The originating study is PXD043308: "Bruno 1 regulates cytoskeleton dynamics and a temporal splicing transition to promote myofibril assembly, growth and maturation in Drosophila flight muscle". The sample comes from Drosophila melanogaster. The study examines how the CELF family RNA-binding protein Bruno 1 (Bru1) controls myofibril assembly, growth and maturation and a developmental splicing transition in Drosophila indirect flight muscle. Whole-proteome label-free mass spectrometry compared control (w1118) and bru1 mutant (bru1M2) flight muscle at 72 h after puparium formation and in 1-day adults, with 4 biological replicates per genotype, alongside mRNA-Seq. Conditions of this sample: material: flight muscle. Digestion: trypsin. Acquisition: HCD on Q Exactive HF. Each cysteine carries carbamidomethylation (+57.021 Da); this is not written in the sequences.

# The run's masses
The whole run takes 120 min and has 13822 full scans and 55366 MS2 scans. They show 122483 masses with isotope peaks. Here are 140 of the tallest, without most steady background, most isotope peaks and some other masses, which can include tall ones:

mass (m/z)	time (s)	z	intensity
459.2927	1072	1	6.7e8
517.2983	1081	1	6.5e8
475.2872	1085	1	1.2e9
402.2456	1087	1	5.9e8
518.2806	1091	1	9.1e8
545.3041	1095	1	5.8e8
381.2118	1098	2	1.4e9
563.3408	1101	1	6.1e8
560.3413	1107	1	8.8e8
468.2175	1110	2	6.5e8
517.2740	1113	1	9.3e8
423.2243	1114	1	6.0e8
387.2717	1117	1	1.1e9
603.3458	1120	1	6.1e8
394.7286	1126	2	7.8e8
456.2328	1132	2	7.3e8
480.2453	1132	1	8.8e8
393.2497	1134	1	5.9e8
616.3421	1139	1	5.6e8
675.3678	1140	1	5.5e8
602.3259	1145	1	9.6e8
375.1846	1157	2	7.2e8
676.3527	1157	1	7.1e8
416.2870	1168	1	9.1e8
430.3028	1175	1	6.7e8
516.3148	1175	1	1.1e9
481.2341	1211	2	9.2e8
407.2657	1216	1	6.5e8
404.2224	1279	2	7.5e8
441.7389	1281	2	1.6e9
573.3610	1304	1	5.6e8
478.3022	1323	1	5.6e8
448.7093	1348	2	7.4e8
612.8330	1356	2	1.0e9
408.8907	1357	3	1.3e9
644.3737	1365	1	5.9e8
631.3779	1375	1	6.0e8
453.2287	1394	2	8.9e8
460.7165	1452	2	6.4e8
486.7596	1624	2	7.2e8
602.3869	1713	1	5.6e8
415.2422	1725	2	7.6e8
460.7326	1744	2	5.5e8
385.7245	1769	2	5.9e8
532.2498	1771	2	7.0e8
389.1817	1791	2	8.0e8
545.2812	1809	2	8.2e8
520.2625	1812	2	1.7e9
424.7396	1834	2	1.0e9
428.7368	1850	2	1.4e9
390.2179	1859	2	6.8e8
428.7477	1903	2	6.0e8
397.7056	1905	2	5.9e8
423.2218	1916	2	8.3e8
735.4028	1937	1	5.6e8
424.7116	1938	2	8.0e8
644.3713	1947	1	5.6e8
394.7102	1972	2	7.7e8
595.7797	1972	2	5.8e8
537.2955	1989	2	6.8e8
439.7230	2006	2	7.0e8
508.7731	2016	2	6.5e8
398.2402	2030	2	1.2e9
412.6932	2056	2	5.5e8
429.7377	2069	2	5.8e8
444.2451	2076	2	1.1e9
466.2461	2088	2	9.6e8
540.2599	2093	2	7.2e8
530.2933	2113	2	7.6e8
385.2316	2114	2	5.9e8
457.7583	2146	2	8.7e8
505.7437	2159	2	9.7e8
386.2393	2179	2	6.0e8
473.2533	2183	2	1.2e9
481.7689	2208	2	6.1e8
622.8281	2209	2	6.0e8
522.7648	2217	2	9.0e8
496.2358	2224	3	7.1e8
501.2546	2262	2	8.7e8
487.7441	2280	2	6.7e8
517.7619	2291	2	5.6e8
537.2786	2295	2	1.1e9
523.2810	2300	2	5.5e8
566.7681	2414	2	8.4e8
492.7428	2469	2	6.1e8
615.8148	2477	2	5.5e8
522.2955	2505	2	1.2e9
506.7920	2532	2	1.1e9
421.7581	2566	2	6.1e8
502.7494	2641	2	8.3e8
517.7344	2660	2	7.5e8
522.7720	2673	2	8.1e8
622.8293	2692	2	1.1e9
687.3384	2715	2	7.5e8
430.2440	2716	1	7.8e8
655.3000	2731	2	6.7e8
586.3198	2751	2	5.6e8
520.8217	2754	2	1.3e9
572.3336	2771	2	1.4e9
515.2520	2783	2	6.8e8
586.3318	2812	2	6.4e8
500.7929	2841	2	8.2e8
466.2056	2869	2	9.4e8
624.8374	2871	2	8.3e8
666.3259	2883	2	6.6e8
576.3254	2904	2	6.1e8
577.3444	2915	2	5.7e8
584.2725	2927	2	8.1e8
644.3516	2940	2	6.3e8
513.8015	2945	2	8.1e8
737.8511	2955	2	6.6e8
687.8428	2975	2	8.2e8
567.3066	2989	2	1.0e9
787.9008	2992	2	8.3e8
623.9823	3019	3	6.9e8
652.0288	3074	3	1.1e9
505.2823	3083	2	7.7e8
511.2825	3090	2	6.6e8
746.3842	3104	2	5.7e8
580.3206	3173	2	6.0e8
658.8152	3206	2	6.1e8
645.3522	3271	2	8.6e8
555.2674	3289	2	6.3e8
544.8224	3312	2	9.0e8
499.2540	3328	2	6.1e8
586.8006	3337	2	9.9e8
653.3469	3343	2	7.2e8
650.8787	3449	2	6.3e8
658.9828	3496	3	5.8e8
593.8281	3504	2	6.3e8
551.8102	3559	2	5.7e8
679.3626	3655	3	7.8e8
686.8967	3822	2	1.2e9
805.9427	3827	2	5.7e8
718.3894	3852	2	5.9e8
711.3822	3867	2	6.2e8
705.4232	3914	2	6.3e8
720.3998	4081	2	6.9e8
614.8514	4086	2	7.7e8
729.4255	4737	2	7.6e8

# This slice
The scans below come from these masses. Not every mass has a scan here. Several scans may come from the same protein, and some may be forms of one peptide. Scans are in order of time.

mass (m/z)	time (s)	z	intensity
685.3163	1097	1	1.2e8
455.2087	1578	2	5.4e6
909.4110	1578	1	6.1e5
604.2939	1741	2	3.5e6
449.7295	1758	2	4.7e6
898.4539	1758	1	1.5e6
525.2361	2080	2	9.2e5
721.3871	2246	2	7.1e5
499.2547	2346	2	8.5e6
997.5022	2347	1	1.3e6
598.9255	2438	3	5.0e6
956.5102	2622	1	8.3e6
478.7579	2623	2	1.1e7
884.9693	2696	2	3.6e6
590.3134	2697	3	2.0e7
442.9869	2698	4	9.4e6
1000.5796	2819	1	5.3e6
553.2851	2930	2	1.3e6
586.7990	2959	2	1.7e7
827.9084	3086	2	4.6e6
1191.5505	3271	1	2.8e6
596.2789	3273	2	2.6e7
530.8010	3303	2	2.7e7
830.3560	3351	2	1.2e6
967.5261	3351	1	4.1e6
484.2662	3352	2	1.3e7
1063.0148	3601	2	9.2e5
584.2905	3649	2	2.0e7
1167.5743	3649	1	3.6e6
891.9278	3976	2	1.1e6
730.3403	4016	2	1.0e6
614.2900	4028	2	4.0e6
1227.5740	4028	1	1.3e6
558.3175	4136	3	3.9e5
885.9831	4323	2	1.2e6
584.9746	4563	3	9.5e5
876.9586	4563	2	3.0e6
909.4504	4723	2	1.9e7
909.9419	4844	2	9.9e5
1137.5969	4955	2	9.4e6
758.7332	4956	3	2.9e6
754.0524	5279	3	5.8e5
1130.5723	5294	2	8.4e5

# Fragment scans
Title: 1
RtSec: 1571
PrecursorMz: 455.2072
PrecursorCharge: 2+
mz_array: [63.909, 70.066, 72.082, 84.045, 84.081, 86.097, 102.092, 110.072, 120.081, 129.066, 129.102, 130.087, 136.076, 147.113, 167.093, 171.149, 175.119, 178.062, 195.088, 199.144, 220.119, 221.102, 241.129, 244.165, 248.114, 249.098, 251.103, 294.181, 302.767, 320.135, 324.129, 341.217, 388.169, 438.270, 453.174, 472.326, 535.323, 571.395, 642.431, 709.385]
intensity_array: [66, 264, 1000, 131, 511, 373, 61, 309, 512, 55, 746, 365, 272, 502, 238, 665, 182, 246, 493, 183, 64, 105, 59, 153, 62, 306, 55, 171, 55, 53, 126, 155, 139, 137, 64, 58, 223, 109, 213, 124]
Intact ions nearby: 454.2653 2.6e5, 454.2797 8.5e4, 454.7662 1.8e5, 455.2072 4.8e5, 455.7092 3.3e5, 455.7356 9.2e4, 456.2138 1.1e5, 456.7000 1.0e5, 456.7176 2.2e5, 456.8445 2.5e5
Call: GHEEYFK
Probability: 99%
Protein: LD44267p (Dmel\CG1105, Q9VI53)
Fragment annotation:
* 84.05 = imm(E-H2O)
* 84.08 = imm(K-NH3)
* 110.07 = imm(H)
* 120.08 = imm(F)
* 129.10 = y1-H2O
* 130.09 = y1-NH3
* 136.08 = imm(Y)
* 147.11 = y1
* 167.09 = a2
* 195.09 = b2
* 294.18 = y2
* 324.13 = b3
* 453.17 = b4

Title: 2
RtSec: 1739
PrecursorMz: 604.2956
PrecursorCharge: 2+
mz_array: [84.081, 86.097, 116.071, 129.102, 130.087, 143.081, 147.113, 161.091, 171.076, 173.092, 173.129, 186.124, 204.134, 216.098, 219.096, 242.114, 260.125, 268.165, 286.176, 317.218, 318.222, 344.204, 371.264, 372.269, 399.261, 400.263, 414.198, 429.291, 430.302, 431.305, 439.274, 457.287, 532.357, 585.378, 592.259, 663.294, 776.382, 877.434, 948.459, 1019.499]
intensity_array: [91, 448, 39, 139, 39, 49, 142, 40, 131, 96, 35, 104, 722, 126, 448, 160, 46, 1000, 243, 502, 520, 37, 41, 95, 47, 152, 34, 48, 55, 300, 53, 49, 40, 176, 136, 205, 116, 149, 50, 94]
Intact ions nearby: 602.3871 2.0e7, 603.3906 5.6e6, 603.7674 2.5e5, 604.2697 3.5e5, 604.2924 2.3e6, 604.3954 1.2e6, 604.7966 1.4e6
Call: STAATIASQDDK
Probability: 99%
Protein: Protoheme IX farnesyltransferase, mitochondrial (Cox10, Q9VKZ1)
Fragment annotation:
* 84.08 = imm(K-NH3)
* 86.10 = imm(L/I)
* 129.10 = y1-H2O
* 130.09 = y1-NH3
* 147.11 = y1
* 161.09 = a2
* 171.08 = b2-H2O
* 242.11 = b3-H2O
* 260.13 = b3
* 268.17 = int(ATI-H2O)
* 286.18 = int(ATI)
* 414.20 = b5-H2O
* 592.26 = y5
* 663.29 = y6
* 776.38 = y7
* 877.43 = y8
* 948.46 = y9
* 1019.50 = y10

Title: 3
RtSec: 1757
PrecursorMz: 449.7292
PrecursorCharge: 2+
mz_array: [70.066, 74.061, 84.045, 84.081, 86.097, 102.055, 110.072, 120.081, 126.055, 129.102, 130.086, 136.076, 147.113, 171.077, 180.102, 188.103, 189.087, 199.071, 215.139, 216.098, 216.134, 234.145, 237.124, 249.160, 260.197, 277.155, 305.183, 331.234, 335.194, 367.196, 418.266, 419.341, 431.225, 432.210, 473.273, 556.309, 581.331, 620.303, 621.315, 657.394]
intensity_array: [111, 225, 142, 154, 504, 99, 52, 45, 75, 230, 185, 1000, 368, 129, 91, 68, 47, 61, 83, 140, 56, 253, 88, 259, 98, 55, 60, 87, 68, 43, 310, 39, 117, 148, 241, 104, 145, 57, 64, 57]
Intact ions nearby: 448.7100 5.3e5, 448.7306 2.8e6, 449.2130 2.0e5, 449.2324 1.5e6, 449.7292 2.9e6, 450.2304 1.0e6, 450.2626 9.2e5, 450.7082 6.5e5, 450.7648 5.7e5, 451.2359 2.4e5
Call: ESTYSAIK
Probability: 99%
Protein: Protoheme IX farnesyltransferase, mitochondrial (Cox10, Q9VKZ1)
Fragment annotation:
* 74.06 = imm(T)
* 84.05 = imm(E-H2O)
* 84.08 = imm(K-NH3)
* 86.10 = imm(L/I)
* 102.06 = a1
* 129.10 = y1-H2O
* 130.09 = y1-NH3
* 136.08 = imm(Y)
* 147.11 = y1
* 189.09 = a2
* 199.07 = b2-H2O
* 260.20 = y2
* 331.23 = y3
* 418.27 = y4
* 581.33 = y5

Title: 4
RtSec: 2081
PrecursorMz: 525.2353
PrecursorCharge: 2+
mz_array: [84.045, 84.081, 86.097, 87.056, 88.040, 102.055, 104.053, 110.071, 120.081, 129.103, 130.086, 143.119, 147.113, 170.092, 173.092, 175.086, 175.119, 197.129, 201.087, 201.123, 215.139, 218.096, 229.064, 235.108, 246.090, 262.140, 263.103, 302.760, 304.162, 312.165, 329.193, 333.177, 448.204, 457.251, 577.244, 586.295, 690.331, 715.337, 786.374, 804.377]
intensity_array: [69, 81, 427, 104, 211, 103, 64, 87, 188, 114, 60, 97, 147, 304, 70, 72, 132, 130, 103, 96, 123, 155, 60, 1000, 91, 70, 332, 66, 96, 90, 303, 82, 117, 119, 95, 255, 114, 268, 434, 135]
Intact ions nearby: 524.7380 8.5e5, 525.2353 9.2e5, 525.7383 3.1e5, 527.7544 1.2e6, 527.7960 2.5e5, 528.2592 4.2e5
Call: NMNLEDADK
Probability: 90%
Protein: Proteasome subunit beta type-1 (Prosbeta6, P40304)
Fragment annotation:
* 84.05 = imm(E-H2O)
* 84.08 = imm(K-NH3)
* 86.10 = imm(L/I)
* 87.06 = a1
* 88.04 = imm(D)
* 102.06 = imm(E)
* 104.05 = imm(M)
* 129.10 = y1-H2O
* 130.09 = y1-NH3
* 147.11 = y1
* 218.10 = a2
* 229.06 = b2-NH3
* 246.09 = b2
* 262.14 = y2
* 333.18 = y3
* 448.20 = y4
* 577.24 = y5
* 690.33 = y6
* 804.38 = y7

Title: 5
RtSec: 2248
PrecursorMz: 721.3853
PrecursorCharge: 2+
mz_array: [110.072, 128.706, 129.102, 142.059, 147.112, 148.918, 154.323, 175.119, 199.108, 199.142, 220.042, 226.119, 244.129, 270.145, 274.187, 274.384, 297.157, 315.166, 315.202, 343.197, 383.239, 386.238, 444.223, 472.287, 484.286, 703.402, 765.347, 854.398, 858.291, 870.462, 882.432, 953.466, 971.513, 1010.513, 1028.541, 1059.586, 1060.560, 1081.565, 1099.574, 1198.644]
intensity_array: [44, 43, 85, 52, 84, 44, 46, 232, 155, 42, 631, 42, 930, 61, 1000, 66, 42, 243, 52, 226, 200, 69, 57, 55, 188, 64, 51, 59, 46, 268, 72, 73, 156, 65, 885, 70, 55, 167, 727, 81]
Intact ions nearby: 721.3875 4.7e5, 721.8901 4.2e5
Call: SGVVAGTGSEITHVK
Probability: 99%
Protein: RE74917p (tobi, Q9VBR6)
Fragment annotation:
* 110.07 = imm(H)
* 129.10 = y1-H2O
* 147.11 = y1
* 199.14 = int(VV)
* 226.12 = b3-H2O
* 244.13 = b3
* 315.20 = a4
* 343.20 = b4
* 383.24 = y3
* 484.29 = y4
* 870.46 = y8
* 971.51 = y9
* 1010.51 = y10-H2O
* 1028.54 = y10
* 1081.57 = y11-H2O
* 1099.57 = y11
* 1198.64 = y12

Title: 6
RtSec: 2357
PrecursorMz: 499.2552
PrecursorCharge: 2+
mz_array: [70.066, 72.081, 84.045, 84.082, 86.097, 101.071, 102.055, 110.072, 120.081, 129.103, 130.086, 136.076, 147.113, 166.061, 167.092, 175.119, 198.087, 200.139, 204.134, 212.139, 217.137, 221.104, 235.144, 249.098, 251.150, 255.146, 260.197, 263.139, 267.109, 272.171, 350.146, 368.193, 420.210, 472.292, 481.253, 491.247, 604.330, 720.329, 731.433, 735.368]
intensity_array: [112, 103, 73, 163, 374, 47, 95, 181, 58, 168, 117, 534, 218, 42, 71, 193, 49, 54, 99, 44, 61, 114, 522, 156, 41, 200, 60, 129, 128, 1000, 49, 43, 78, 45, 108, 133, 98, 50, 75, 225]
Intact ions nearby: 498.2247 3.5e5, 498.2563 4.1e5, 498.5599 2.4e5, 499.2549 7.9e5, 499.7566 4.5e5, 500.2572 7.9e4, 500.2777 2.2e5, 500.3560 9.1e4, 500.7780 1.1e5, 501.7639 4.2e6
Call: YVMLASEGK
Probability: 99%
Protein: Larval serum protein 1 gamma chain (Lsp1gamma, P11997)
Fragment annotation:
* 72.08 = imm(V)
* 84.05 = imm(E-H2O)
* 84.08 = imm(K-NH3)
* 86.10 = imm(L/I)
* 102.06 = imm(E)
* 129.10 = y1-H2O
* 130.09 = y1-NH3
* 136.08 = imm(Y)
* 147.11 = y1
* 204.13 = y2
* 235.14 = a2
* 263.14 = b2
* 368.19 = y7²⁺
* 420.21 = y4
* 491.25 = y5
* 604.33 = y6
* 735.37 = y7

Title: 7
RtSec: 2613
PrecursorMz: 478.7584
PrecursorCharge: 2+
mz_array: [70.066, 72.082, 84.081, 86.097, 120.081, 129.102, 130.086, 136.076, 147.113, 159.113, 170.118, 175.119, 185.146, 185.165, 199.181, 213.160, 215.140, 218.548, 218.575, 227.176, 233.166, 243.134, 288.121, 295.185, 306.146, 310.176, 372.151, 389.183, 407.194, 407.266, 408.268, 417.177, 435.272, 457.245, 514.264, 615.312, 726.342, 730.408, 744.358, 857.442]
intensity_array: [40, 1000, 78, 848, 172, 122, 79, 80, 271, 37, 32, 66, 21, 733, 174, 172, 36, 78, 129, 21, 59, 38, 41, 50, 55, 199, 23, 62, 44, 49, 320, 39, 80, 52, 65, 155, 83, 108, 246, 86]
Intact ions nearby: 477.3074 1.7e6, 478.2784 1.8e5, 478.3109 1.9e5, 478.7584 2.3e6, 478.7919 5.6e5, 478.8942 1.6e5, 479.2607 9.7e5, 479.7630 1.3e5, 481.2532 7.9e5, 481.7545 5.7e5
Call: VLETGFYK
Probability: 99%
Protein: Larval serum protein 1 gamma chain (Lsp1gamma, P11997)
Fragment annotation:
* 72.08 = imm(V)
* 84.08 = imm(K-NH3)
* 86.10 = imm(L/I)
* 120.08 = imm(F)
* 129.10 = y1-H2O
* 130.09 = y1-NH3
* 136.08 = imm(Y)
* 147.11 = y1
* 185.17 = a2
* 213.16 = b2
* 215.14 = int(LE-CO)
* 243.13 = int(LE)
* 288.12 = int(ETG)
* 306.15 = int(TGF)
* 310.18 = y2
* 457.25 = y3
* 514.26 = y4
* 615.31 = y5
* 726.34 = y6-H2O
* 744.36 = y6
* 857.44 = y7

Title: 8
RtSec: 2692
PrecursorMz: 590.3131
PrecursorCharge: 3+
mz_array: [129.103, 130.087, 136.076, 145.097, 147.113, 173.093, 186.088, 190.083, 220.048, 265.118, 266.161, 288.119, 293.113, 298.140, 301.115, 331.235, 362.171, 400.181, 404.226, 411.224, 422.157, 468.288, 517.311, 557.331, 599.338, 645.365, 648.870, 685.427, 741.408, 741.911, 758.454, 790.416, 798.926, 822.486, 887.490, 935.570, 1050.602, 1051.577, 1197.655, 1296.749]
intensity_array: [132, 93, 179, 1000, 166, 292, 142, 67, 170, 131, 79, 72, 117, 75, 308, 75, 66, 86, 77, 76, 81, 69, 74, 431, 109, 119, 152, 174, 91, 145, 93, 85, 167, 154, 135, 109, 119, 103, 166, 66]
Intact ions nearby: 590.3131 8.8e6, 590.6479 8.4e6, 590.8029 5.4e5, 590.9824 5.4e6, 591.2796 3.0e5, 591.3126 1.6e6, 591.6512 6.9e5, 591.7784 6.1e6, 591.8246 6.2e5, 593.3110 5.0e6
Call: TADGQVFDLHKPEAIK
Probability: 99%
Protein: Larval serum protein 1 gamma chain (Lsp1gamma, P11997)
Fragment annotation:
* 129.10 = y1-H2O
* 130.09 = y1-NH3
* 145.10 = a2
* 147.11 = y1
* 173.09 = b2
* 186.09 = int(GQ)
* 266.16 = int(HK)
* 288.12 = b3
* 298.14 = int(PEA)
* 301.12 = int(DGQ)
* 331.24 = y3
* 362.17 = int(VFD)
* 400.18 = int(DGQV)
* 411.22 = int(PEAI)
* 468.29 = y8²⁺
* 557.33 = y5
* 599.34 = y10²⁺
* 648.87 = y11²⁺
* 685.43 = y6
* 741.41 = y13²⁺
* 741.91 = y13²⁺ isotope
* 790.42 = y14-NH3²⁺
* 798.93 = y14²⁺
* 822.49 = y7
* 935.57 = y8
* 1050.60 = y9
* 1197.66 = y10
Further peaks fit a co-eluting peptide: YEELQITAGR [z=2] - b2 293.11, y4 404.23, b3 422.16, y5 517.31, y6 645.37, y7 758.45

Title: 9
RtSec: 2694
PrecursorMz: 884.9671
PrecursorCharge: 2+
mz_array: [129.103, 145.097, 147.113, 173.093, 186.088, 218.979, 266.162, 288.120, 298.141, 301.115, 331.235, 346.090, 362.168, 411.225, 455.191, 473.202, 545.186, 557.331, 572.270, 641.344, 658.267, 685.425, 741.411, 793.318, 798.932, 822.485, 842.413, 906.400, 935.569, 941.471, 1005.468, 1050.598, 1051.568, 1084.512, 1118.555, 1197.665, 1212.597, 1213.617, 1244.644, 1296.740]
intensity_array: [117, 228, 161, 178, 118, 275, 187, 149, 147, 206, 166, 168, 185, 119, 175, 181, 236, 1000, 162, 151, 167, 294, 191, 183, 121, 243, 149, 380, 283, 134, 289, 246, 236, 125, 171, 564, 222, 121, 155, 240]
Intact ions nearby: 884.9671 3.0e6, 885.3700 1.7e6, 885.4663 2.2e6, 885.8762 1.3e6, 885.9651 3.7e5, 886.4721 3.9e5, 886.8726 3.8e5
The same neutral mass as scan 8, at another charge and at about the same time. Recurring here: scan 8's y5, y6, y7, y8, y9, y10, y13²⁺ and y14²⁺.
Call: TADGQVFDLHKPEAIK
Probability: 99%
Protein: Larval serum protein 1 gamma chain (Lsp1gamma, P11997)
Fragment annotation:
* 129.10 = y1-H2O
* 145.10 = a2
* 147.11 = y1
* 173.09 = b2
* 186.09 = int(GQ)
* 266.16 = int(HK)
* 288.12 = b3
* 298.14 = int(PEA)
* 301.12 = int(DGQ)
* 331.24 = y3
* 411.23 = int(PEAI)
* 455.19 = b5-H2O
* 473.20 = b5
* 557.33 = y5
* 572.27 = b6
* 685.43 = y6
* 741.41 = y13²⁺
* 798.93 = y14²⁺
* 822.49 = y7
* 935.57 = y8
* 1050.60 = y9
* 1084.51 = b10
* 1197.67 = y10
* 1212.60 = b11
* 1296.74 = y11

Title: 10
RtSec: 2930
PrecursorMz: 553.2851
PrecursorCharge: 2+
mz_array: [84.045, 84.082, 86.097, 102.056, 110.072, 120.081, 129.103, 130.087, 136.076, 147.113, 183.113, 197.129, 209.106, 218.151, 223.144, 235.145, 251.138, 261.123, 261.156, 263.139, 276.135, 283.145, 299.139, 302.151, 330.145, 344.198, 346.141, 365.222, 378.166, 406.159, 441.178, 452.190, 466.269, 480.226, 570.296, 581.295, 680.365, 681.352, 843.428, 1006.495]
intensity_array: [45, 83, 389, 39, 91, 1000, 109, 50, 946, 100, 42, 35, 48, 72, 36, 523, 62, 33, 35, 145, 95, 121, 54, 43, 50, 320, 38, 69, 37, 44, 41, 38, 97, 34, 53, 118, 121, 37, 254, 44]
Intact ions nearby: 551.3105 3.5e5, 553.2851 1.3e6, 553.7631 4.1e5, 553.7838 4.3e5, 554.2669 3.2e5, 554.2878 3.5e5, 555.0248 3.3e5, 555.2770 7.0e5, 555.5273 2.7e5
Call: VYYVDTFAK
Probability: 99%
Protein: Larval serum protein 1 gamma chain (Lsp1gamma, P11997)
Fragment annotation:
* 84.08 = imm(K-NH3)
* 120.08 = imm(F)
* 129.10 = y1-H2O
* 130.09 = y1-NH3
* 136.08 = imm(Y)
* 147.11 = y1
* 218.15 = y2
* 235.15 = a2
* 263.14 = b2
* 365.22 = y3
* 378.17 = int(YVD)
* 466.27 = y4
* 581.30 = y5
* 680.37 = y6
* 843.43 = y7
* 1006.50 = y8

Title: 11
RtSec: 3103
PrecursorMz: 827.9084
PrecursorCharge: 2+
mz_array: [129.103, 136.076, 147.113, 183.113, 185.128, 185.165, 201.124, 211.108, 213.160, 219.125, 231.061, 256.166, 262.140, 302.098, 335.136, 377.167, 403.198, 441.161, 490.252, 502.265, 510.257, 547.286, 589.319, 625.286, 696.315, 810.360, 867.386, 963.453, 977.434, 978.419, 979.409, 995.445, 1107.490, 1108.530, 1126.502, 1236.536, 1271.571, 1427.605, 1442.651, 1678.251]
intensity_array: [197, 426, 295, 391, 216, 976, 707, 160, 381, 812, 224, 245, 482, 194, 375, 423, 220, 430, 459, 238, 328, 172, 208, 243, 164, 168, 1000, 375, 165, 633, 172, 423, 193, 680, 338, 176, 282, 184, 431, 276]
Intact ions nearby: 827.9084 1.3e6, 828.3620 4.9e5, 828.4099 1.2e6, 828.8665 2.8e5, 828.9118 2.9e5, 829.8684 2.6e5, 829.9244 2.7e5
Call: IVGNYLQGNADTFDK
Probability: 99%
Protein: Larval serum protein 1 gamma chain (Lsp1gamma, P11997)
Fragment annotation:
* 129.10 = y1-H2O
* 136.08 = imm(Y)
* 147.11 = y1
* 185.17 = a2
* 213.16 = b2
* 262.14 = y2
* 335.14 = int(GNY)
* 510.26 = y4
* 547.29 = b5
* 625.29 = y5
* 696.32 = y6
* 810.36 = y7
* 867.39 = y8
* 977.43 = y9-H2O
* 978.42 = y9-NH3
* 995.45 = y9
* 1108.53 = y10
* 1442.65 = y13
Further peaks fit a co-eluting peptide: EVDDAYDQMVIDDK [z=2] - y3 377.17, y4 490.25, y5 589.32, y8 963.45, y12 1427.61

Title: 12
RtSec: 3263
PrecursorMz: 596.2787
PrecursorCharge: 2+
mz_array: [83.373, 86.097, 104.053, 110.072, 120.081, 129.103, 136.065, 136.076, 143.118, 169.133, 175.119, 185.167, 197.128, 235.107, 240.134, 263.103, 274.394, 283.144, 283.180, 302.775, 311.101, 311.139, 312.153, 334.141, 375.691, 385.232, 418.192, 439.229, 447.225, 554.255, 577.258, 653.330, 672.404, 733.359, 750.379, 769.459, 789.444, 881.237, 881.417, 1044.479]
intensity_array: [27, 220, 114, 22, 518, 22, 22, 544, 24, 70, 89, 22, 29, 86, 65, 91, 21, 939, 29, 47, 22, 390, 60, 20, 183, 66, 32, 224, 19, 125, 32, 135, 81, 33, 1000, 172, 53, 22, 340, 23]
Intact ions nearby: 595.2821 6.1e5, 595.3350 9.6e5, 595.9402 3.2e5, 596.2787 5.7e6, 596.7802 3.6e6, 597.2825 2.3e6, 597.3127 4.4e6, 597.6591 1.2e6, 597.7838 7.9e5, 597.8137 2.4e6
Call: FYMPVDYTR
Probability: 99%
Protein: Larval serum protein 1 gamma chain (Lsp1gamma, P11997) (or a close relative)
Fragment annotation:
* 104.05 = imm(M)
* 120.08 = imm(F)
* 136.08 = imm(Y)
* 169.13 = int(PV-CO)
* 175.12 = y1
* 197.13 = int(PV)
* 283.14 = a2
* 311.14 = b2
* 312.15 = int(PVD)
* 375.69 = y6²⁺
* 439.23 = y3
* 554.26 = y4
* 653.33 = y5
* 733.36 = y6-NH3
* 750.38 = y6
* 881.42 = y7
* 1044.48 = y8

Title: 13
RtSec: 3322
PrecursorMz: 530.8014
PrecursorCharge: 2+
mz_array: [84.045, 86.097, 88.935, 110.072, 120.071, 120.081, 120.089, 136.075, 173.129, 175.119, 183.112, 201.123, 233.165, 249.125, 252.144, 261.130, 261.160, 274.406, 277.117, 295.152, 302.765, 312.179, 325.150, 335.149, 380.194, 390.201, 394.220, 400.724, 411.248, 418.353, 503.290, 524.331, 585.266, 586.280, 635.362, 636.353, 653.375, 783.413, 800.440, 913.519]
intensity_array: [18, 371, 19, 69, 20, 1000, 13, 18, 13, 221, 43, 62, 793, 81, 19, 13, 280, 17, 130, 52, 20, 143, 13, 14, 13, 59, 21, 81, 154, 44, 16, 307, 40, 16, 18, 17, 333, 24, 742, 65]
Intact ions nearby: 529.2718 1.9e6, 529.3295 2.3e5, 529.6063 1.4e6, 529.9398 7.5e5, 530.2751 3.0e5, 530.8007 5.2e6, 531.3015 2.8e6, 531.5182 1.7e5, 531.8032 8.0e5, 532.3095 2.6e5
Call: FLFEIVHR
Probability: 99%
Protein: Larval serum protein 1 gamma chain (Lsp1gamma, P11997)
Fragment annotation:
* 84.05 = imm(E-H2O)
* 86.10 = imm(L/I)
* 110.07 = imm(H)
* 120.08 = imm(F)
* 175.12 = y1
* 233.17 = a2
* 249.13 = int(FE-CO)
* 261.16 = b2
* 277.12 = int(FE)
* 295.15 = y2-NH3
* 312.18 = y2
* 390.20 = int(LFE)
* 394.22 = y3-NH3
* 400.72 = y6²⁺
* 411.25 = y3
* 503.29 = int(LFEI)
* 524.33 = y4
* 635.36 = y5-H2O
* 636.35 = y5-NH3
* 653.38 = y5
* 783.41 = y6-NH3
* 800.44 = y6
* 913.52 = y7

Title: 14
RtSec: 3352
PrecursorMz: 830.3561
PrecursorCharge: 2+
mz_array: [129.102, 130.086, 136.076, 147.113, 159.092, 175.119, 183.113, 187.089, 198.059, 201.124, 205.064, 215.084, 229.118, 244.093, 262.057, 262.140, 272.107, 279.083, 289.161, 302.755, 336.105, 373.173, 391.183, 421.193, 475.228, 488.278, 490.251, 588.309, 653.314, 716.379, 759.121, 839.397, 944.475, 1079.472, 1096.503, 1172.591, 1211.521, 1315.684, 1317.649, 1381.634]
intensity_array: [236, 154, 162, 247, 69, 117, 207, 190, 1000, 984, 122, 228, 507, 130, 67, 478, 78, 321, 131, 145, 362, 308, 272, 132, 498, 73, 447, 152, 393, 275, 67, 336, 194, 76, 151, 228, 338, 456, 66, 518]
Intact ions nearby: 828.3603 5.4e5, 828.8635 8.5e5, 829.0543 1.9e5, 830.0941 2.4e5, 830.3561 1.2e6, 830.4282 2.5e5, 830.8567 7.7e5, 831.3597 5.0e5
Call: MM[Oxidation]GLDQEWYVEDK
Probability: 70%
Also possible: M[Oxidation]MGLDQEWYVEDK [30%]
Too few site-determining ions to place the modification firmly.
Protein: Larval serum protein 1 gamma chain (Lsp1gamma, P11997)
Fragment annotation for the first candidate:
* 129.10 = y1-H2O
* 130.09 = y1-NH3
* 136.08 = imm(Y)
* 147.11 = y1
* 159.09 = imm(W)
* 201.12 = int(LD-CO)
* 205.06 = int(M[Oxidation]G)
* 215.08 = b2-CH4SO
* 229.12 = int(LD)
* 244.09 = int(DQ)
* 262.14 = y2
* 272.11 = b3-CH4SO
* 279.08 = b2
* 336.11 = b3
* 373.17 = y3-H2O
* 391.18 = y3
* 490.25 = y4
* 653.31 = y5
* 839.40 = y6
* 1079.47 = y8-NH3
* 1096.50 = y8
* 1211.52 = y9
* 1381.63 = y11

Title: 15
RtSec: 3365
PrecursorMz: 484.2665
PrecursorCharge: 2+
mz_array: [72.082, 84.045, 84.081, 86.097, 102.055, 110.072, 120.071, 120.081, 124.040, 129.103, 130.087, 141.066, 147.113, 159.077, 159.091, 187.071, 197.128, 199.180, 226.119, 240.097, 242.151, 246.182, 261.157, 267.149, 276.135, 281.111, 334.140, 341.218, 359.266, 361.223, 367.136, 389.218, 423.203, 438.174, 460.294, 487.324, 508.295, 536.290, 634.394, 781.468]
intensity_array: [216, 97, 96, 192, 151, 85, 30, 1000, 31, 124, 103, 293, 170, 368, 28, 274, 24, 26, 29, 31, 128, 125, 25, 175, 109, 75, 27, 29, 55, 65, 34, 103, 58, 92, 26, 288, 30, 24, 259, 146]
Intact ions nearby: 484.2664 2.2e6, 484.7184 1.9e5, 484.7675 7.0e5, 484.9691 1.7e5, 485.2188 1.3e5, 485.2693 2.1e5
Call: GEFFGALVK
Probability: 99%
Protein: Larval serum protein 1 gamma chain (Lsp1gamma, P11997) (or a close relative)
Fragment annotation:
* 72.08 = imm(V)
* 84.05 = imm(E-H2O)
* 84.08 = imm(K-NH3)
* 86.10 = imm(L/I)
* 102.06 = imm(E)
* 120.08 = imm(F)
* 129.10 = y1-H2O
* 130.09 = y1-NH3
* 147.11 = y1
* 159.08 = a2
* 187.07 = b2
* 242.15 = int(GAL)
* 246.18 = y2
* 276.14 = int(FGA)
* 334.14 = b3
* 341.22 = int(GALV)
* 359.27 = y3
* 389.22 = int(FGAL)
* 423.20 = int(FFGA)
* 487.32 = y5
* 634.39 = y6
* 781.47 = y7

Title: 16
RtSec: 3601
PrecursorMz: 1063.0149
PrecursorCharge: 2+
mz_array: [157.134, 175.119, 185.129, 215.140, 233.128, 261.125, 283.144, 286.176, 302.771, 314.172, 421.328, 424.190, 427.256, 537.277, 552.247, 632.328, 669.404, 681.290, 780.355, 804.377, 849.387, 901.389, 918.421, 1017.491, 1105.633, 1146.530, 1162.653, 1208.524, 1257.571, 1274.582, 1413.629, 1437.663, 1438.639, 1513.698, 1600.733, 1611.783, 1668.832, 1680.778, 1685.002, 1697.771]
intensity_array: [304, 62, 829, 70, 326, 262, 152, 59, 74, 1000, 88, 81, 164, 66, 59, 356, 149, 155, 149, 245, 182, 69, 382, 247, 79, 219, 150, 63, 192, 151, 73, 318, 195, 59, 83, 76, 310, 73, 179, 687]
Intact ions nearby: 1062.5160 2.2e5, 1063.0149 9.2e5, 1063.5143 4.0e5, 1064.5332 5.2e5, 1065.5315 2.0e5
Call: unassigned

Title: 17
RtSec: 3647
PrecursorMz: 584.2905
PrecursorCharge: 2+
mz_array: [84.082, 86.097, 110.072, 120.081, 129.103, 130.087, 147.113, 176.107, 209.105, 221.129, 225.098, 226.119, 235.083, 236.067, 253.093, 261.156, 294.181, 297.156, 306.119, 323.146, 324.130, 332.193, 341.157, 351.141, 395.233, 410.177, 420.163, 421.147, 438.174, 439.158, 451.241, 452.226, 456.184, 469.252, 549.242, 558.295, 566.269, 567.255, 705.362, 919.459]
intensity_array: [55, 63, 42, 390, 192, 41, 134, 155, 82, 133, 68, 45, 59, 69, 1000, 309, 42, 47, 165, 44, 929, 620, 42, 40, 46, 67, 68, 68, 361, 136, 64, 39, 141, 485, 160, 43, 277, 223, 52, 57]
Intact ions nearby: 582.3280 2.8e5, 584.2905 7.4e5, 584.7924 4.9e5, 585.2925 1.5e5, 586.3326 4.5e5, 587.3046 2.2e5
Call: FTDVFYTFK
Probability: 90%
Protein: Larval serum protein 1 gamma chain (Lsp1gamma, P11997)
Fragment annotation:
* 84.08 = imm(K-NH3)
* 120.08 = imm(F)
* 129.10 = y1-H2O
* 130.09 = y1-NH3
* 147.11 = y1
* 221.13 = a2
* 294.18 = y2
* 395.23 = y3
* 558.30 = y4
* 705.36 = y5
* 919.46 = y7

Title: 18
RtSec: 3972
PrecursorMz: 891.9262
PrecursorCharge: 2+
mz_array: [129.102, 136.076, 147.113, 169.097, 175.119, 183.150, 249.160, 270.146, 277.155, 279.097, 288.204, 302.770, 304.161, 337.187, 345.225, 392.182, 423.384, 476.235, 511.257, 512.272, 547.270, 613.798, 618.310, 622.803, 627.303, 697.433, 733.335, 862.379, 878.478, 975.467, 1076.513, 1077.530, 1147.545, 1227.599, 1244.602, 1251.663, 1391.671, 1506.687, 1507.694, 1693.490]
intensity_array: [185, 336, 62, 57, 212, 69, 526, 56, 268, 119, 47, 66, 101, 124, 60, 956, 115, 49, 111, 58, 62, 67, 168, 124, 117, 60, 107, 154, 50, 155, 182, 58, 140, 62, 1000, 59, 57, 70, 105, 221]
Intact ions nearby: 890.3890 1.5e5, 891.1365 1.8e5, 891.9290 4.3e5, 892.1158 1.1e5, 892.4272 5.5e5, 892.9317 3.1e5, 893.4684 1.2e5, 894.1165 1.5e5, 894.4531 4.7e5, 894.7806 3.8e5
Call: IYDFPATLEDAAEEAK
Probability: 99%
Protein: Protein peanut (pnut, P40797)
Fragment annotation:
* 129.10 = y1-H2O
* 136.08 = imm(Y)
* 147.11 = y1
* 169.10 = int(PA)
* 249.16 = a2
* 270.15 = int(PAT)
* 277.16 = b2
* 279.10 = int(YD)
* 392.18 = b3
* 476.24 = y4
* 512.27 = int(PATLE)
* 547.27 = y5
* 613.80 = y12-H2O²⁺
* 618.31 = y6
* 622.80 = y12²⁺
* 627.30 = int(PATLED)
* 733.34 = y7
* 862.38 = y8
* 975.47 = y9
* 1076.51 = y10
* 1147.55 = y11
* 1244.60 = y12
* 1391.67 = y13
* 1506.69 = y14
* 1507.69 = y14 isotope

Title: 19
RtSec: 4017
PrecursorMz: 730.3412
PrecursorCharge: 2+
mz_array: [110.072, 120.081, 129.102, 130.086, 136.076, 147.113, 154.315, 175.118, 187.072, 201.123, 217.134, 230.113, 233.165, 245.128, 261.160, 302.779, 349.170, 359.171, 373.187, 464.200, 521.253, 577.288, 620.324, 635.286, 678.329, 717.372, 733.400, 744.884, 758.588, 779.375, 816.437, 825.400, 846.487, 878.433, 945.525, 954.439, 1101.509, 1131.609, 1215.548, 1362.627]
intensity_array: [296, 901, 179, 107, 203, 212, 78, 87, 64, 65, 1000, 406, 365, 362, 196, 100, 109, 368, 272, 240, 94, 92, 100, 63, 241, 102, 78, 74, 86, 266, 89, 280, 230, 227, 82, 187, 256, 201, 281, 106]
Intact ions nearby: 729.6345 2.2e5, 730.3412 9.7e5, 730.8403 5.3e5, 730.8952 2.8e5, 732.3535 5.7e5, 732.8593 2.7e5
Call: PFNFEFTIDSDK
Probability: 99%
Protein: Larval serum protein 1 gamma chain (Lsp1gamma, P11997)
Fragment annotation:
* 120.08 = imm(F)
* 129.10 = y1-H2O
* 130.09 = y1-NH3
* 147.11 = y1
* 217.13 = a2
* 245.13 = b2
* 349.17 = y3
* 359.17 = b3
* 464.20 = y4
* 577.29 = y5
* 635.29 = b5
* 678.33 = y6
* 825.40 = y7
* 954.44 = y8
* 1101.51 = y9
* 1215.55 = y10
* 1362.63 = y11

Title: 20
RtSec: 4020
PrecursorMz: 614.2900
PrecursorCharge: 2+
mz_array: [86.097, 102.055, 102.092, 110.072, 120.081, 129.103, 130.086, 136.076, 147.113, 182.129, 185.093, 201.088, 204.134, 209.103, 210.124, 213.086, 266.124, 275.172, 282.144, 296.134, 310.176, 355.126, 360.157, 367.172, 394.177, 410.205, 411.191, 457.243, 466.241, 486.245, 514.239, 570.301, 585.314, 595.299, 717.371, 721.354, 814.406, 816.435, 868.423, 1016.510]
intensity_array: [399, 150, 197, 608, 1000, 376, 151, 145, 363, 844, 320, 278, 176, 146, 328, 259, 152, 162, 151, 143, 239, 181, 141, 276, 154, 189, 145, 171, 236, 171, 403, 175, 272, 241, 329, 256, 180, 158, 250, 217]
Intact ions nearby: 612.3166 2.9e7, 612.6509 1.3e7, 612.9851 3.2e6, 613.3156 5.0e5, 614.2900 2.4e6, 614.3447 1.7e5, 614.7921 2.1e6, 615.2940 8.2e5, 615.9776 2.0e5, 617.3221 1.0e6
Call: DPFFYTFYK
Probability: 99%
Protein: Larval serum protein 1 gamma chain (Lsp1gamma, P11997)
Fragment annotation:
* 120.08 = imm(F)
* 129.10 = y1-H2O
* 130.09 = y1-NH3
* 136.08 = imm(Y)
* 147.11 = y1
* 185.09 = a2
* 213.09 = b2
* 310.18 = y2
* 360.16 = b3
* 457.24 = y3
* 721.35 = y5
* 868.42 = y6

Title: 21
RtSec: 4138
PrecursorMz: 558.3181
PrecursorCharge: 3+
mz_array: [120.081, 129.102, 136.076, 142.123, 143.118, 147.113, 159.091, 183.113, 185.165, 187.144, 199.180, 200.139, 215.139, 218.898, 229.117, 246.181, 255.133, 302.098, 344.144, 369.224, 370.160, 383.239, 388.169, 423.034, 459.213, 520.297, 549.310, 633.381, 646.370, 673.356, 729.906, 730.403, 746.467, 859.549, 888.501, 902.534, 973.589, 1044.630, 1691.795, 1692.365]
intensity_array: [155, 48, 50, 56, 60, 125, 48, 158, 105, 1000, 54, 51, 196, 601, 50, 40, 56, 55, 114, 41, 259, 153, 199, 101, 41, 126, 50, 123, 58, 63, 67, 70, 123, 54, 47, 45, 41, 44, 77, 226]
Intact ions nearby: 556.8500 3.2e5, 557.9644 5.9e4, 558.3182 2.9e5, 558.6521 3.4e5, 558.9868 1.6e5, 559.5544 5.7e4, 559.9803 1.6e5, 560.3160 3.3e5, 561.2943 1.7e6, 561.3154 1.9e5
Call: TILDDAANLLIHHVK
Probability: 99%
Protein: Paired amphipathic helix protein Sin3a (Sin3A, A0A0B4K765)
Fragment annotation:
* 129.10 = y1-H2O
* 147.11 = y1
* 187.14 = a2
* 215.14 = b2
* 229.12 = int(LD)
* 246.18 = y2
* 302.10 = int(DDA)
* 344.14 = int(LDD)
* 383.24 = y3
* 520.30 = y4
* 633.38 = y5
* 673.36 = y12²⁺
* 729.91 = y13²⁺
* 730.40 = y13²⁺ isotope
* 746.47 = y6
* 859.55 = y7
* 973.59 = y8
* 1044.63 = y9

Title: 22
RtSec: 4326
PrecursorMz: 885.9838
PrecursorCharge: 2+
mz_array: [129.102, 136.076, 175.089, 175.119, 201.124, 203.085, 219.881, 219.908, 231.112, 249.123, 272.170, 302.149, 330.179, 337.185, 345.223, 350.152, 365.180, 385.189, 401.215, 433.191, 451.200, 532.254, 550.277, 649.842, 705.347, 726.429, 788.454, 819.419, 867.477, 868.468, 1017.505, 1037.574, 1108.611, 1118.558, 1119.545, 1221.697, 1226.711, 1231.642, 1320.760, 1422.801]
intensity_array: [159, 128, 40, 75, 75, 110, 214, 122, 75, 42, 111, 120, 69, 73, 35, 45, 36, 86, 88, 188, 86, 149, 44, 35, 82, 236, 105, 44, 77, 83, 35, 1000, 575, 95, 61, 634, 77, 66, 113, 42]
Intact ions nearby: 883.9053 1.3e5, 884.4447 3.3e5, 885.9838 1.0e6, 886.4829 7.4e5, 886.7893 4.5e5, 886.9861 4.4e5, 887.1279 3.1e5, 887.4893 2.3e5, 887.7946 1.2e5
Call: MAFTVIAPVDLNLNPR
Probability: 99%
Protein: LD44267p (Dmel\CG1105, Q9VI53)
Fragment annotation:
* 175.09 = a2
* 175.12 = y1
* 201.12 = int(TV)
* 203.09 = b2
* 231.11 = int(FT-H2O)
* 249.12 = int(FT)
* 272.17 = y2
* 350.15 = b3
* 433.19 = b4-H2O
* 451.20 = b4
* 532.25 = b5-H2O
* 726.43 = y6
* 1037.57 = y9
* 1108.61 = y10
* 1221.70 = y11
* 1320.76 = y12

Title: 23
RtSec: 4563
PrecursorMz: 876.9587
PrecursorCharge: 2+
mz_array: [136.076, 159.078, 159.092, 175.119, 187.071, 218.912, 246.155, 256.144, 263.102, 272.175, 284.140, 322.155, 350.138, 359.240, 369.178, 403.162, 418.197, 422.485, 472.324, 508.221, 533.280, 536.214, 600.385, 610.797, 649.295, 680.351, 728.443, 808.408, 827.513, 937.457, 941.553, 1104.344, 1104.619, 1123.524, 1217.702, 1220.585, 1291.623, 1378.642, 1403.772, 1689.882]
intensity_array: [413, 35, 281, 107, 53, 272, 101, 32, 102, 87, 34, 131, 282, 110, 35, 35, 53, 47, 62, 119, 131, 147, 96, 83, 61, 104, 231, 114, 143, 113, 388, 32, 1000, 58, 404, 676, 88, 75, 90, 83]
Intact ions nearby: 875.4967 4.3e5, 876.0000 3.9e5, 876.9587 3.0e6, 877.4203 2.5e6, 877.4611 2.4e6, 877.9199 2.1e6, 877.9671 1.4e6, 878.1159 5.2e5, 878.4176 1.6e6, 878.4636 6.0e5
Call: GEYWIYNVQQILAR
Probability: 99%
Protein: Larval serum protein 1 gamma chain (Lsp1gamma, P11997)
Fragment annotation:
* 136.08 = imm(Y)
* 159.08 = a2
* 159.09 = imm(W)
* 175.12 = y1
* 187.07 = b2
* 246.16 = y2
* 350.14 = b3
* 359.24 = y3
* 472.32 = y4
* 508.22 = a4
* 536.21 = b4
* 600.39 = y5
* 649.30 = b5
* 728.44 = y6
* 827.51 = y7
* 941.55 = y8
* 1104.62 = y9
* 1217.70 = y10
* 1403.77 = y11
Further peaks fit a co-eluting peptide: FDLSAPWEQFPNFR [z=2] - b2 263.10, y4 533.28, y5 680.35, y6 808.41, y7 937.46, y9 1220.59, y10 1291.62

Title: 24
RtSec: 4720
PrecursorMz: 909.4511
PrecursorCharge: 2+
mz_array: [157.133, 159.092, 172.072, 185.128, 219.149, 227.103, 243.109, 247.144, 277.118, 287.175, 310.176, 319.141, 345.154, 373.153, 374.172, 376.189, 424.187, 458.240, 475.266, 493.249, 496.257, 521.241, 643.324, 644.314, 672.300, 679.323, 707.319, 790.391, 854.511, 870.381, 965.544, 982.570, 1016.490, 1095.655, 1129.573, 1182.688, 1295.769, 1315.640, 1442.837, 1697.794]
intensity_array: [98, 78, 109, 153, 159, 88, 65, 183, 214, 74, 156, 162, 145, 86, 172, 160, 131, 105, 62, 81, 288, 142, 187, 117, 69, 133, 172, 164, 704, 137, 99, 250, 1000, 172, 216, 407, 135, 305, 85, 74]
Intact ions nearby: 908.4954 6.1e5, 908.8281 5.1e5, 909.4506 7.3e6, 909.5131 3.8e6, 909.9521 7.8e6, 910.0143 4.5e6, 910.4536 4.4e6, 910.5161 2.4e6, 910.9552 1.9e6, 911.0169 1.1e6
Call: LANGFGEIPEFFWYK
Probability: 99%
Protein: Larval serum protein 1 gamma chain (Lsp1gamma, P11997)
Fragment annotation:
* 157.13 = a2
* 159.09 = imm(W)
* 185.13 = b2
* 243.11 = int(ANG)
* 310.18 = y2
* 319.14 = int(NGF)
* 374.17 = int(PEF)
* 424.19 = int(EFF)
* 496.26 = y3
* 521.24 = int(PEFF)
* 643.32 = y4
* 672.30 = b7-NH3
* 707.32 = int(PEFFW)
* 790.39 = y5
* 870.38 = int(PEFFWY)
* 1016.49 = y7
* 1129.57 = y8
* 1315.64 = y10
Further peaks fit a co-eluting peptide: VFEFLSLQPQVELLR [z=2] - b2 247.14, b3 376.19, y7 854.51, y8 982.57, y9 1095.66, y10 1182.69, y11 1295.77, y12 1442.84

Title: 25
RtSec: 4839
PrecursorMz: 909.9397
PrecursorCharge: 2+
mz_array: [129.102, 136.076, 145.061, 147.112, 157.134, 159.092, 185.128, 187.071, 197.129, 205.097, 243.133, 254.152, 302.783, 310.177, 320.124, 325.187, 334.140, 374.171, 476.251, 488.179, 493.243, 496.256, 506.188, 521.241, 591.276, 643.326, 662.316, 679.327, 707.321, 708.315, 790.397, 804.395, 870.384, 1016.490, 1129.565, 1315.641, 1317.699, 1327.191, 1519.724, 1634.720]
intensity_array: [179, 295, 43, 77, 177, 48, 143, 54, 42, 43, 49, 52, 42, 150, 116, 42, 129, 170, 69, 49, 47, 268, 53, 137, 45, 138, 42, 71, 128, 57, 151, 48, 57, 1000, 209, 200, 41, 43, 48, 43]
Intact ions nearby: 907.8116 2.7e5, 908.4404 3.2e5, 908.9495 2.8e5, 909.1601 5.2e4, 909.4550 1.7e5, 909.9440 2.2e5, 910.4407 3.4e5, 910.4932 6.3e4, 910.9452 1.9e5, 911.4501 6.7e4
Against scan 24, the neutral mass is about 0.98 Da heavier. Shared peaks include that scan's b2, y2, y3, y4, y5, y7, y8 and y10.
Call: LAN[Deamidated]GFGEIPEFFWYK
Probability: 98%
Protein: Larval serum protein 1 gamma chain (Lsp1gamma, P11997)
Fragment annotation:
* 129.10 = y1-H2O
* 136.08 = imm(Y)
* 147.11 = y1
* 157.13 = a2
* 159.09 = imm(W)
* 185.13 = b2
* 187.07 = int(AN[Deamidated])
* 205.10 = int(GF)
* 243.13 = int(EI)
* 310.18 = y2
* 320.12 = int(N[Deamidated]GF)
* 334.14 = int(FGE)
* 374.17 = int(PEF)
* 496.26 = y3
* 521.24 = int(PEFF)
* 643.33 = y4
* 707.32 = int(PEFFW)
* 790.40 = y5
* 870.38 = int(PEFFWY)
* 1016.49 = y7
* 1129.57 = y8
* 1315.64 = y10
* 1519.72 = y12

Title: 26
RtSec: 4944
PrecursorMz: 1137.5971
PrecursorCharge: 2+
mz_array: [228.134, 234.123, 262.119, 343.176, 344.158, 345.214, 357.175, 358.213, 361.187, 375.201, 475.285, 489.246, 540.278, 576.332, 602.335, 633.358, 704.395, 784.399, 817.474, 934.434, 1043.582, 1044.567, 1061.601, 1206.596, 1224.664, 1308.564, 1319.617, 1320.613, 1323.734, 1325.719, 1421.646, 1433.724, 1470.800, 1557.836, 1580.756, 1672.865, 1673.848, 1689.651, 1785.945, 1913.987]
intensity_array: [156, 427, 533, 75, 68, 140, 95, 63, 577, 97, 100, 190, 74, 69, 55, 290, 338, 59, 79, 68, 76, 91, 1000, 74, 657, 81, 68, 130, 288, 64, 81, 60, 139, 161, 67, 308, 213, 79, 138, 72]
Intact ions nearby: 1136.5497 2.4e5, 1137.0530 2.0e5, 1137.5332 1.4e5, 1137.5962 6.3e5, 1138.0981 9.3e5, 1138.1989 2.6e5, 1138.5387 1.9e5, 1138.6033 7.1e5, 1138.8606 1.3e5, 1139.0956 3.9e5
Call: NFVQIDSFVYPFIAGTNTIK
Probability: 99%
Protein: Larval serum protein 1 gamma chain (Lsp1gamma, P11997)
Fragment annotation:
* 228.13 = int(VQ)
* 234.12 = a2
* 262.12 = b2
* 343.18 = b3-H2O
* 344.16 = b3-NH3
* 357.18 = int(QID)
* 358.21 = int(PFI)
* 361.19 = b3
* 375.20 = int(FVQ)
* 475.29 = y4
* 489.25 = b4
* 576.33 = y5
* 602.34 = b5
* 633.36 = y6
* 704.40 = y7
* 817.47 = y8
* 934.43 = b8-NH3
* 1043.58 = y10-H2O
* 1044.57 = y10-NH3
* 1061.60 = y10
* 1224.66 = y11
* 1323.73 = y12
* 1470.80 = y13
* 1557.84 = y14
* 1672.87 = y15
* 1785.95 = y16

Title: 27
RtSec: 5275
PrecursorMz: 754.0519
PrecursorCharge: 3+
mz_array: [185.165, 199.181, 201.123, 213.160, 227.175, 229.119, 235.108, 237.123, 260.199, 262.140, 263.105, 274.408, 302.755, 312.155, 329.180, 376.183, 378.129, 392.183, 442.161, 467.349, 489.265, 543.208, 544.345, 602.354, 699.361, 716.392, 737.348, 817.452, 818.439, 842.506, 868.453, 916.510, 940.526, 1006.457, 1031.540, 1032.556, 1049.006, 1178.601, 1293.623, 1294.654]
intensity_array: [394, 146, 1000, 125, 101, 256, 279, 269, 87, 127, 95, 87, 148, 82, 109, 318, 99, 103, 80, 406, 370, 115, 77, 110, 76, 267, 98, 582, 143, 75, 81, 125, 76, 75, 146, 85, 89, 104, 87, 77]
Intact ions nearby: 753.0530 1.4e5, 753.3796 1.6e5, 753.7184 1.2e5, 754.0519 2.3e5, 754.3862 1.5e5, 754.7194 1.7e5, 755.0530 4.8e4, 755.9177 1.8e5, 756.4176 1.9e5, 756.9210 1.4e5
Call: LVTYYDIVDFDVTNLLNDK
Probability: 99%
Protein: Larval serum protein 1 gamma chain (Lsp1gamma, P11997)
Fragment annotation:
* 185.17 = a2
* 199.18 = int(LL-CO)
* 201.12 = int(VT)
* 213.16 = b2
* 227.18 = int(LL)
* 229.12 = int(DI)
* 235.11 = int(DF-CO)
* 262.14 = y2
* 263.11 = int(DF)
* 329.18 = int(TNL)
* 376.18 = y3
* 378.13 = int(DFD)
* 392.18 = int(YDI)
* 442.16 = int(YYD)
* 489.27 = y4
* 543.21 = int(TYYD)
* 602.35 = y5
* 699.36 = y6-NH3
* 716.39 = y6
* 737.35 = b6-H2O
* 817.45 = y7
* 868.45 = b7
* 916.51 = y8
* 1031.54 = y9
* 1178.60 = y10
* 1293.62 = y11

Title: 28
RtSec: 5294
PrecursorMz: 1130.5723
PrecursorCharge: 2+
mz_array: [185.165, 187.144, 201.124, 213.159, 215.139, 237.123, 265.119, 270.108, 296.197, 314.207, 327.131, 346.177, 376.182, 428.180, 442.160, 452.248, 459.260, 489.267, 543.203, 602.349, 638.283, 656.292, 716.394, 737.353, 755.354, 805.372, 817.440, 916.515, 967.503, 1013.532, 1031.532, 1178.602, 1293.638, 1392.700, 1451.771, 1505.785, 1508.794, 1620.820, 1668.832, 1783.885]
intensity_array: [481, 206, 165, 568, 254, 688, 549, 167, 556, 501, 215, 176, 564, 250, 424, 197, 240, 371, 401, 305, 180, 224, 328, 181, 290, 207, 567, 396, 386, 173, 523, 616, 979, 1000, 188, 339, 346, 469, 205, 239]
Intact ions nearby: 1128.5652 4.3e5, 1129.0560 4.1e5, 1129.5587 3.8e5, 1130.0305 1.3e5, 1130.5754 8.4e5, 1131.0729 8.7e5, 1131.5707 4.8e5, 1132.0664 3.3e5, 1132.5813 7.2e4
The same neutral mass as scan 27, in a different charge state and at about the same time. Recurring here: scan 27's y4, y5, y6, y7, y8, y9, y10 and y11.
Call: LVTYYDIVDFDVTNLLNDK
Probability: 99%
Protein: Larval serum protein 1 gamma chain (Lsp1gamma, P11997)
Fragment annotation:
* 185.17 = a2
* 201.12 = int(VT)
* 213.16 = b2
* 237.12 = int(TY-CO)
* 265.12 = int(TY)
* 296.20 = b3-H2O
* 314.21 = b3
* 327.13 = int(YY)
* 376.18 = y3
* 428.18 = int(TYY)
* 442.16 = int(YYD)
* 459.26 = b4-H2O
* 489.27 = y4
* 602.35 = y5
* 716.39 = y6
* 737.35 = b6-H2O
* 755.35 = b6
* 817.44 = y7
* 916.52 = y8
* 967.50 = b8
* 1013.53 = y9-H2O
* 1031.53 = y9
* 1178.60 = y10
* 1293.64 = y11
* 1392.70 = y12
* 1505.79 = y13
* 1620.82 = y14
* 1783.89 = y15

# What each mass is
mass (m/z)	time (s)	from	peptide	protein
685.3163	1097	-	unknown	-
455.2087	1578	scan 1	GHEEYFK	LD44267p (Q9VI53)
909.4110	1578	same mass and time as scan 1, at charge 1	GHEEYFK	LD44267p (Q9VI53)
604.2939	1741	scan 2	STAATIASQDDK	Cox10
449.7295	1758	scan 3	ESTYSAIK	Cox10
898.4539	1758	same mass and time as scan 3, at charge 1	ESTYSAIK	Cox10
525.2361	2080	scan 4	NMNLEDADK	Prosbeta6
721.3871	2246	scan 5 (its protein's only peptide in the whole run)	SGVVAGTGSEITHVK	tobi (rests on one peptide)
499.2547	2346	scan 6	YVMLASEGK	Lsp1gamma
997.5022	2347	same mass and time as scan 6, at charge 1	YVMLASEGK	Lsp1gamma
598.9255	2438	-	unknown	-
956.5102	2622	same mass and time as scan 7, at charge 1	VLETGFYK	Lsp1gamma
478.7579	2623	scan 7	VLETGFYK	Lsp1gamma
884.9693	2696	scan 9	TADGQVFDLHKPEAIK	Lsp1gamma
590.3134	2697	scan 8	TADGQVFDLHKPEAIK	Lsp1gamma
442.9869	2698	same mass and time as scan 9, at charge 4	TADGQVFDLHKPEAIK	Lsp1gamma
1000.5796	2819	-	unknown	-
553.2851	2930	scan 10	VYYVDTFAK	Lsp1gamma
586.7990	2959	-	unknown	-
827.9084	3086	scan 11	IVGNYLQGNADTFDK	Lsp1gamma
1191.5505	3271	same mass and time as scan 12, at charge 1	FYMPVDYTR	Lsp1gamma (or a close relative)
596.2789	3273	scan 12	FYMPVDYTR	Lsp1gamma (or a close relative)
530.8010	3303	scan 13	FLFEIVHR	Lsp1gamma
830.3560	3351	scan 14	MM[Oxidation]GLDQEWYVEDK (site uncertain)	Lsp1gamma
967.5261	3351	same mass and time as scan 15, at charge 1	GEFFGALVK	Lsp1gamma (or a close relative)
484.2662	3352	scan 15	GEFFGALVK	Lsp1gamma (or a close relative)
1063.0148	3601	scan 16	unknown	-
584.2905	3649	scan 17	FTDVFYTFK	Lsp1gamma
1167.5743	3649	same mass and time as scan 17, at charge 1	FTDVFYTFK	Lsp1gamma
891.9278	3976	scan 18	IYDFPATLEDAAEEAK	pnut
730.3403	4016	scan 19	PFNFEFTIDSDK	Lsp1gamma
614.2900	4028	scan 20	DPFFYTFYK	Lsp1gamma
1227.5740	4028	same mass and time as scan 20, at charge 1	DPFFYTFYK	Lsp1gamma
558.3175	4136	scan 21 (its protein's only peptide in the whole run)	TILDDAANLLIHHVK	Sin3A (rests on one peptide)
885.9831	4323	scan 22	MAFTVIAPVDLNLNPR	LD44267p (Q9VI53)
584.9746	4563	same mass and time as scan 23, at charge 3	GEYWIYNVQQILAR	Lsp1gamma
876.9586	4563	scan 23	GEYWIYNVQQILAR	Lsp1gamma
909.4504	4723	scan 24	LANGFGEIPEFFWYK	Lsp1gamma
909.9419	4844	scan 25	LAN[Deamidated]GFGEIPEFFWYK	Lsp1gamma
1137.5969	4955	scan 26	NFVQIDSFVYPFIAGTNTIK	Lsp1gamma
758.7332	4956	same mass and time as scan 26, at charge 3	NFVQIDSFVYPFIAGTNTIK	Lsp1gamma
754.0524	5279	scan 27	LVTYYDIVDFDVTNLLNDK	Lsp1gamma
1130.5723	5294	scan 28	LVTYYDIVDFDVTNLLNDK	Lsp1gamma

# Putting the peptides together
- Scans 1 and 22: 2 peptides of LD44267p (Dmel\CG1105, Q9VI53). These scans cover residues 74-80 and 144-159 of its 422 residues.
- Scans 2 and 3: 2 peptides of Protoheme IX farnesyltransferase, mitochondrial (Cox10, Q9VKZ1). These scans cover residues 26-37 and 365-372 of its 391 residues.
- Scans 6, 7, 8, 9, 10, 11, 12, 13, 14, 15, 17, 19, 20, 23, 24, 25, 26, 27 and 28: 16 peptides of Larval serum protein 1 gamma chain (Lsp1gamma, P11997). These scans cover residues 37-44, 91-99, 224-236, 262-270, 318-331, 337-351, 400-438, 476-484, 486-494, 520-538, 563-574, 603-622, 644-652 and 746-754 of its 772 residues. 2 of the peptides could also come from a close relative.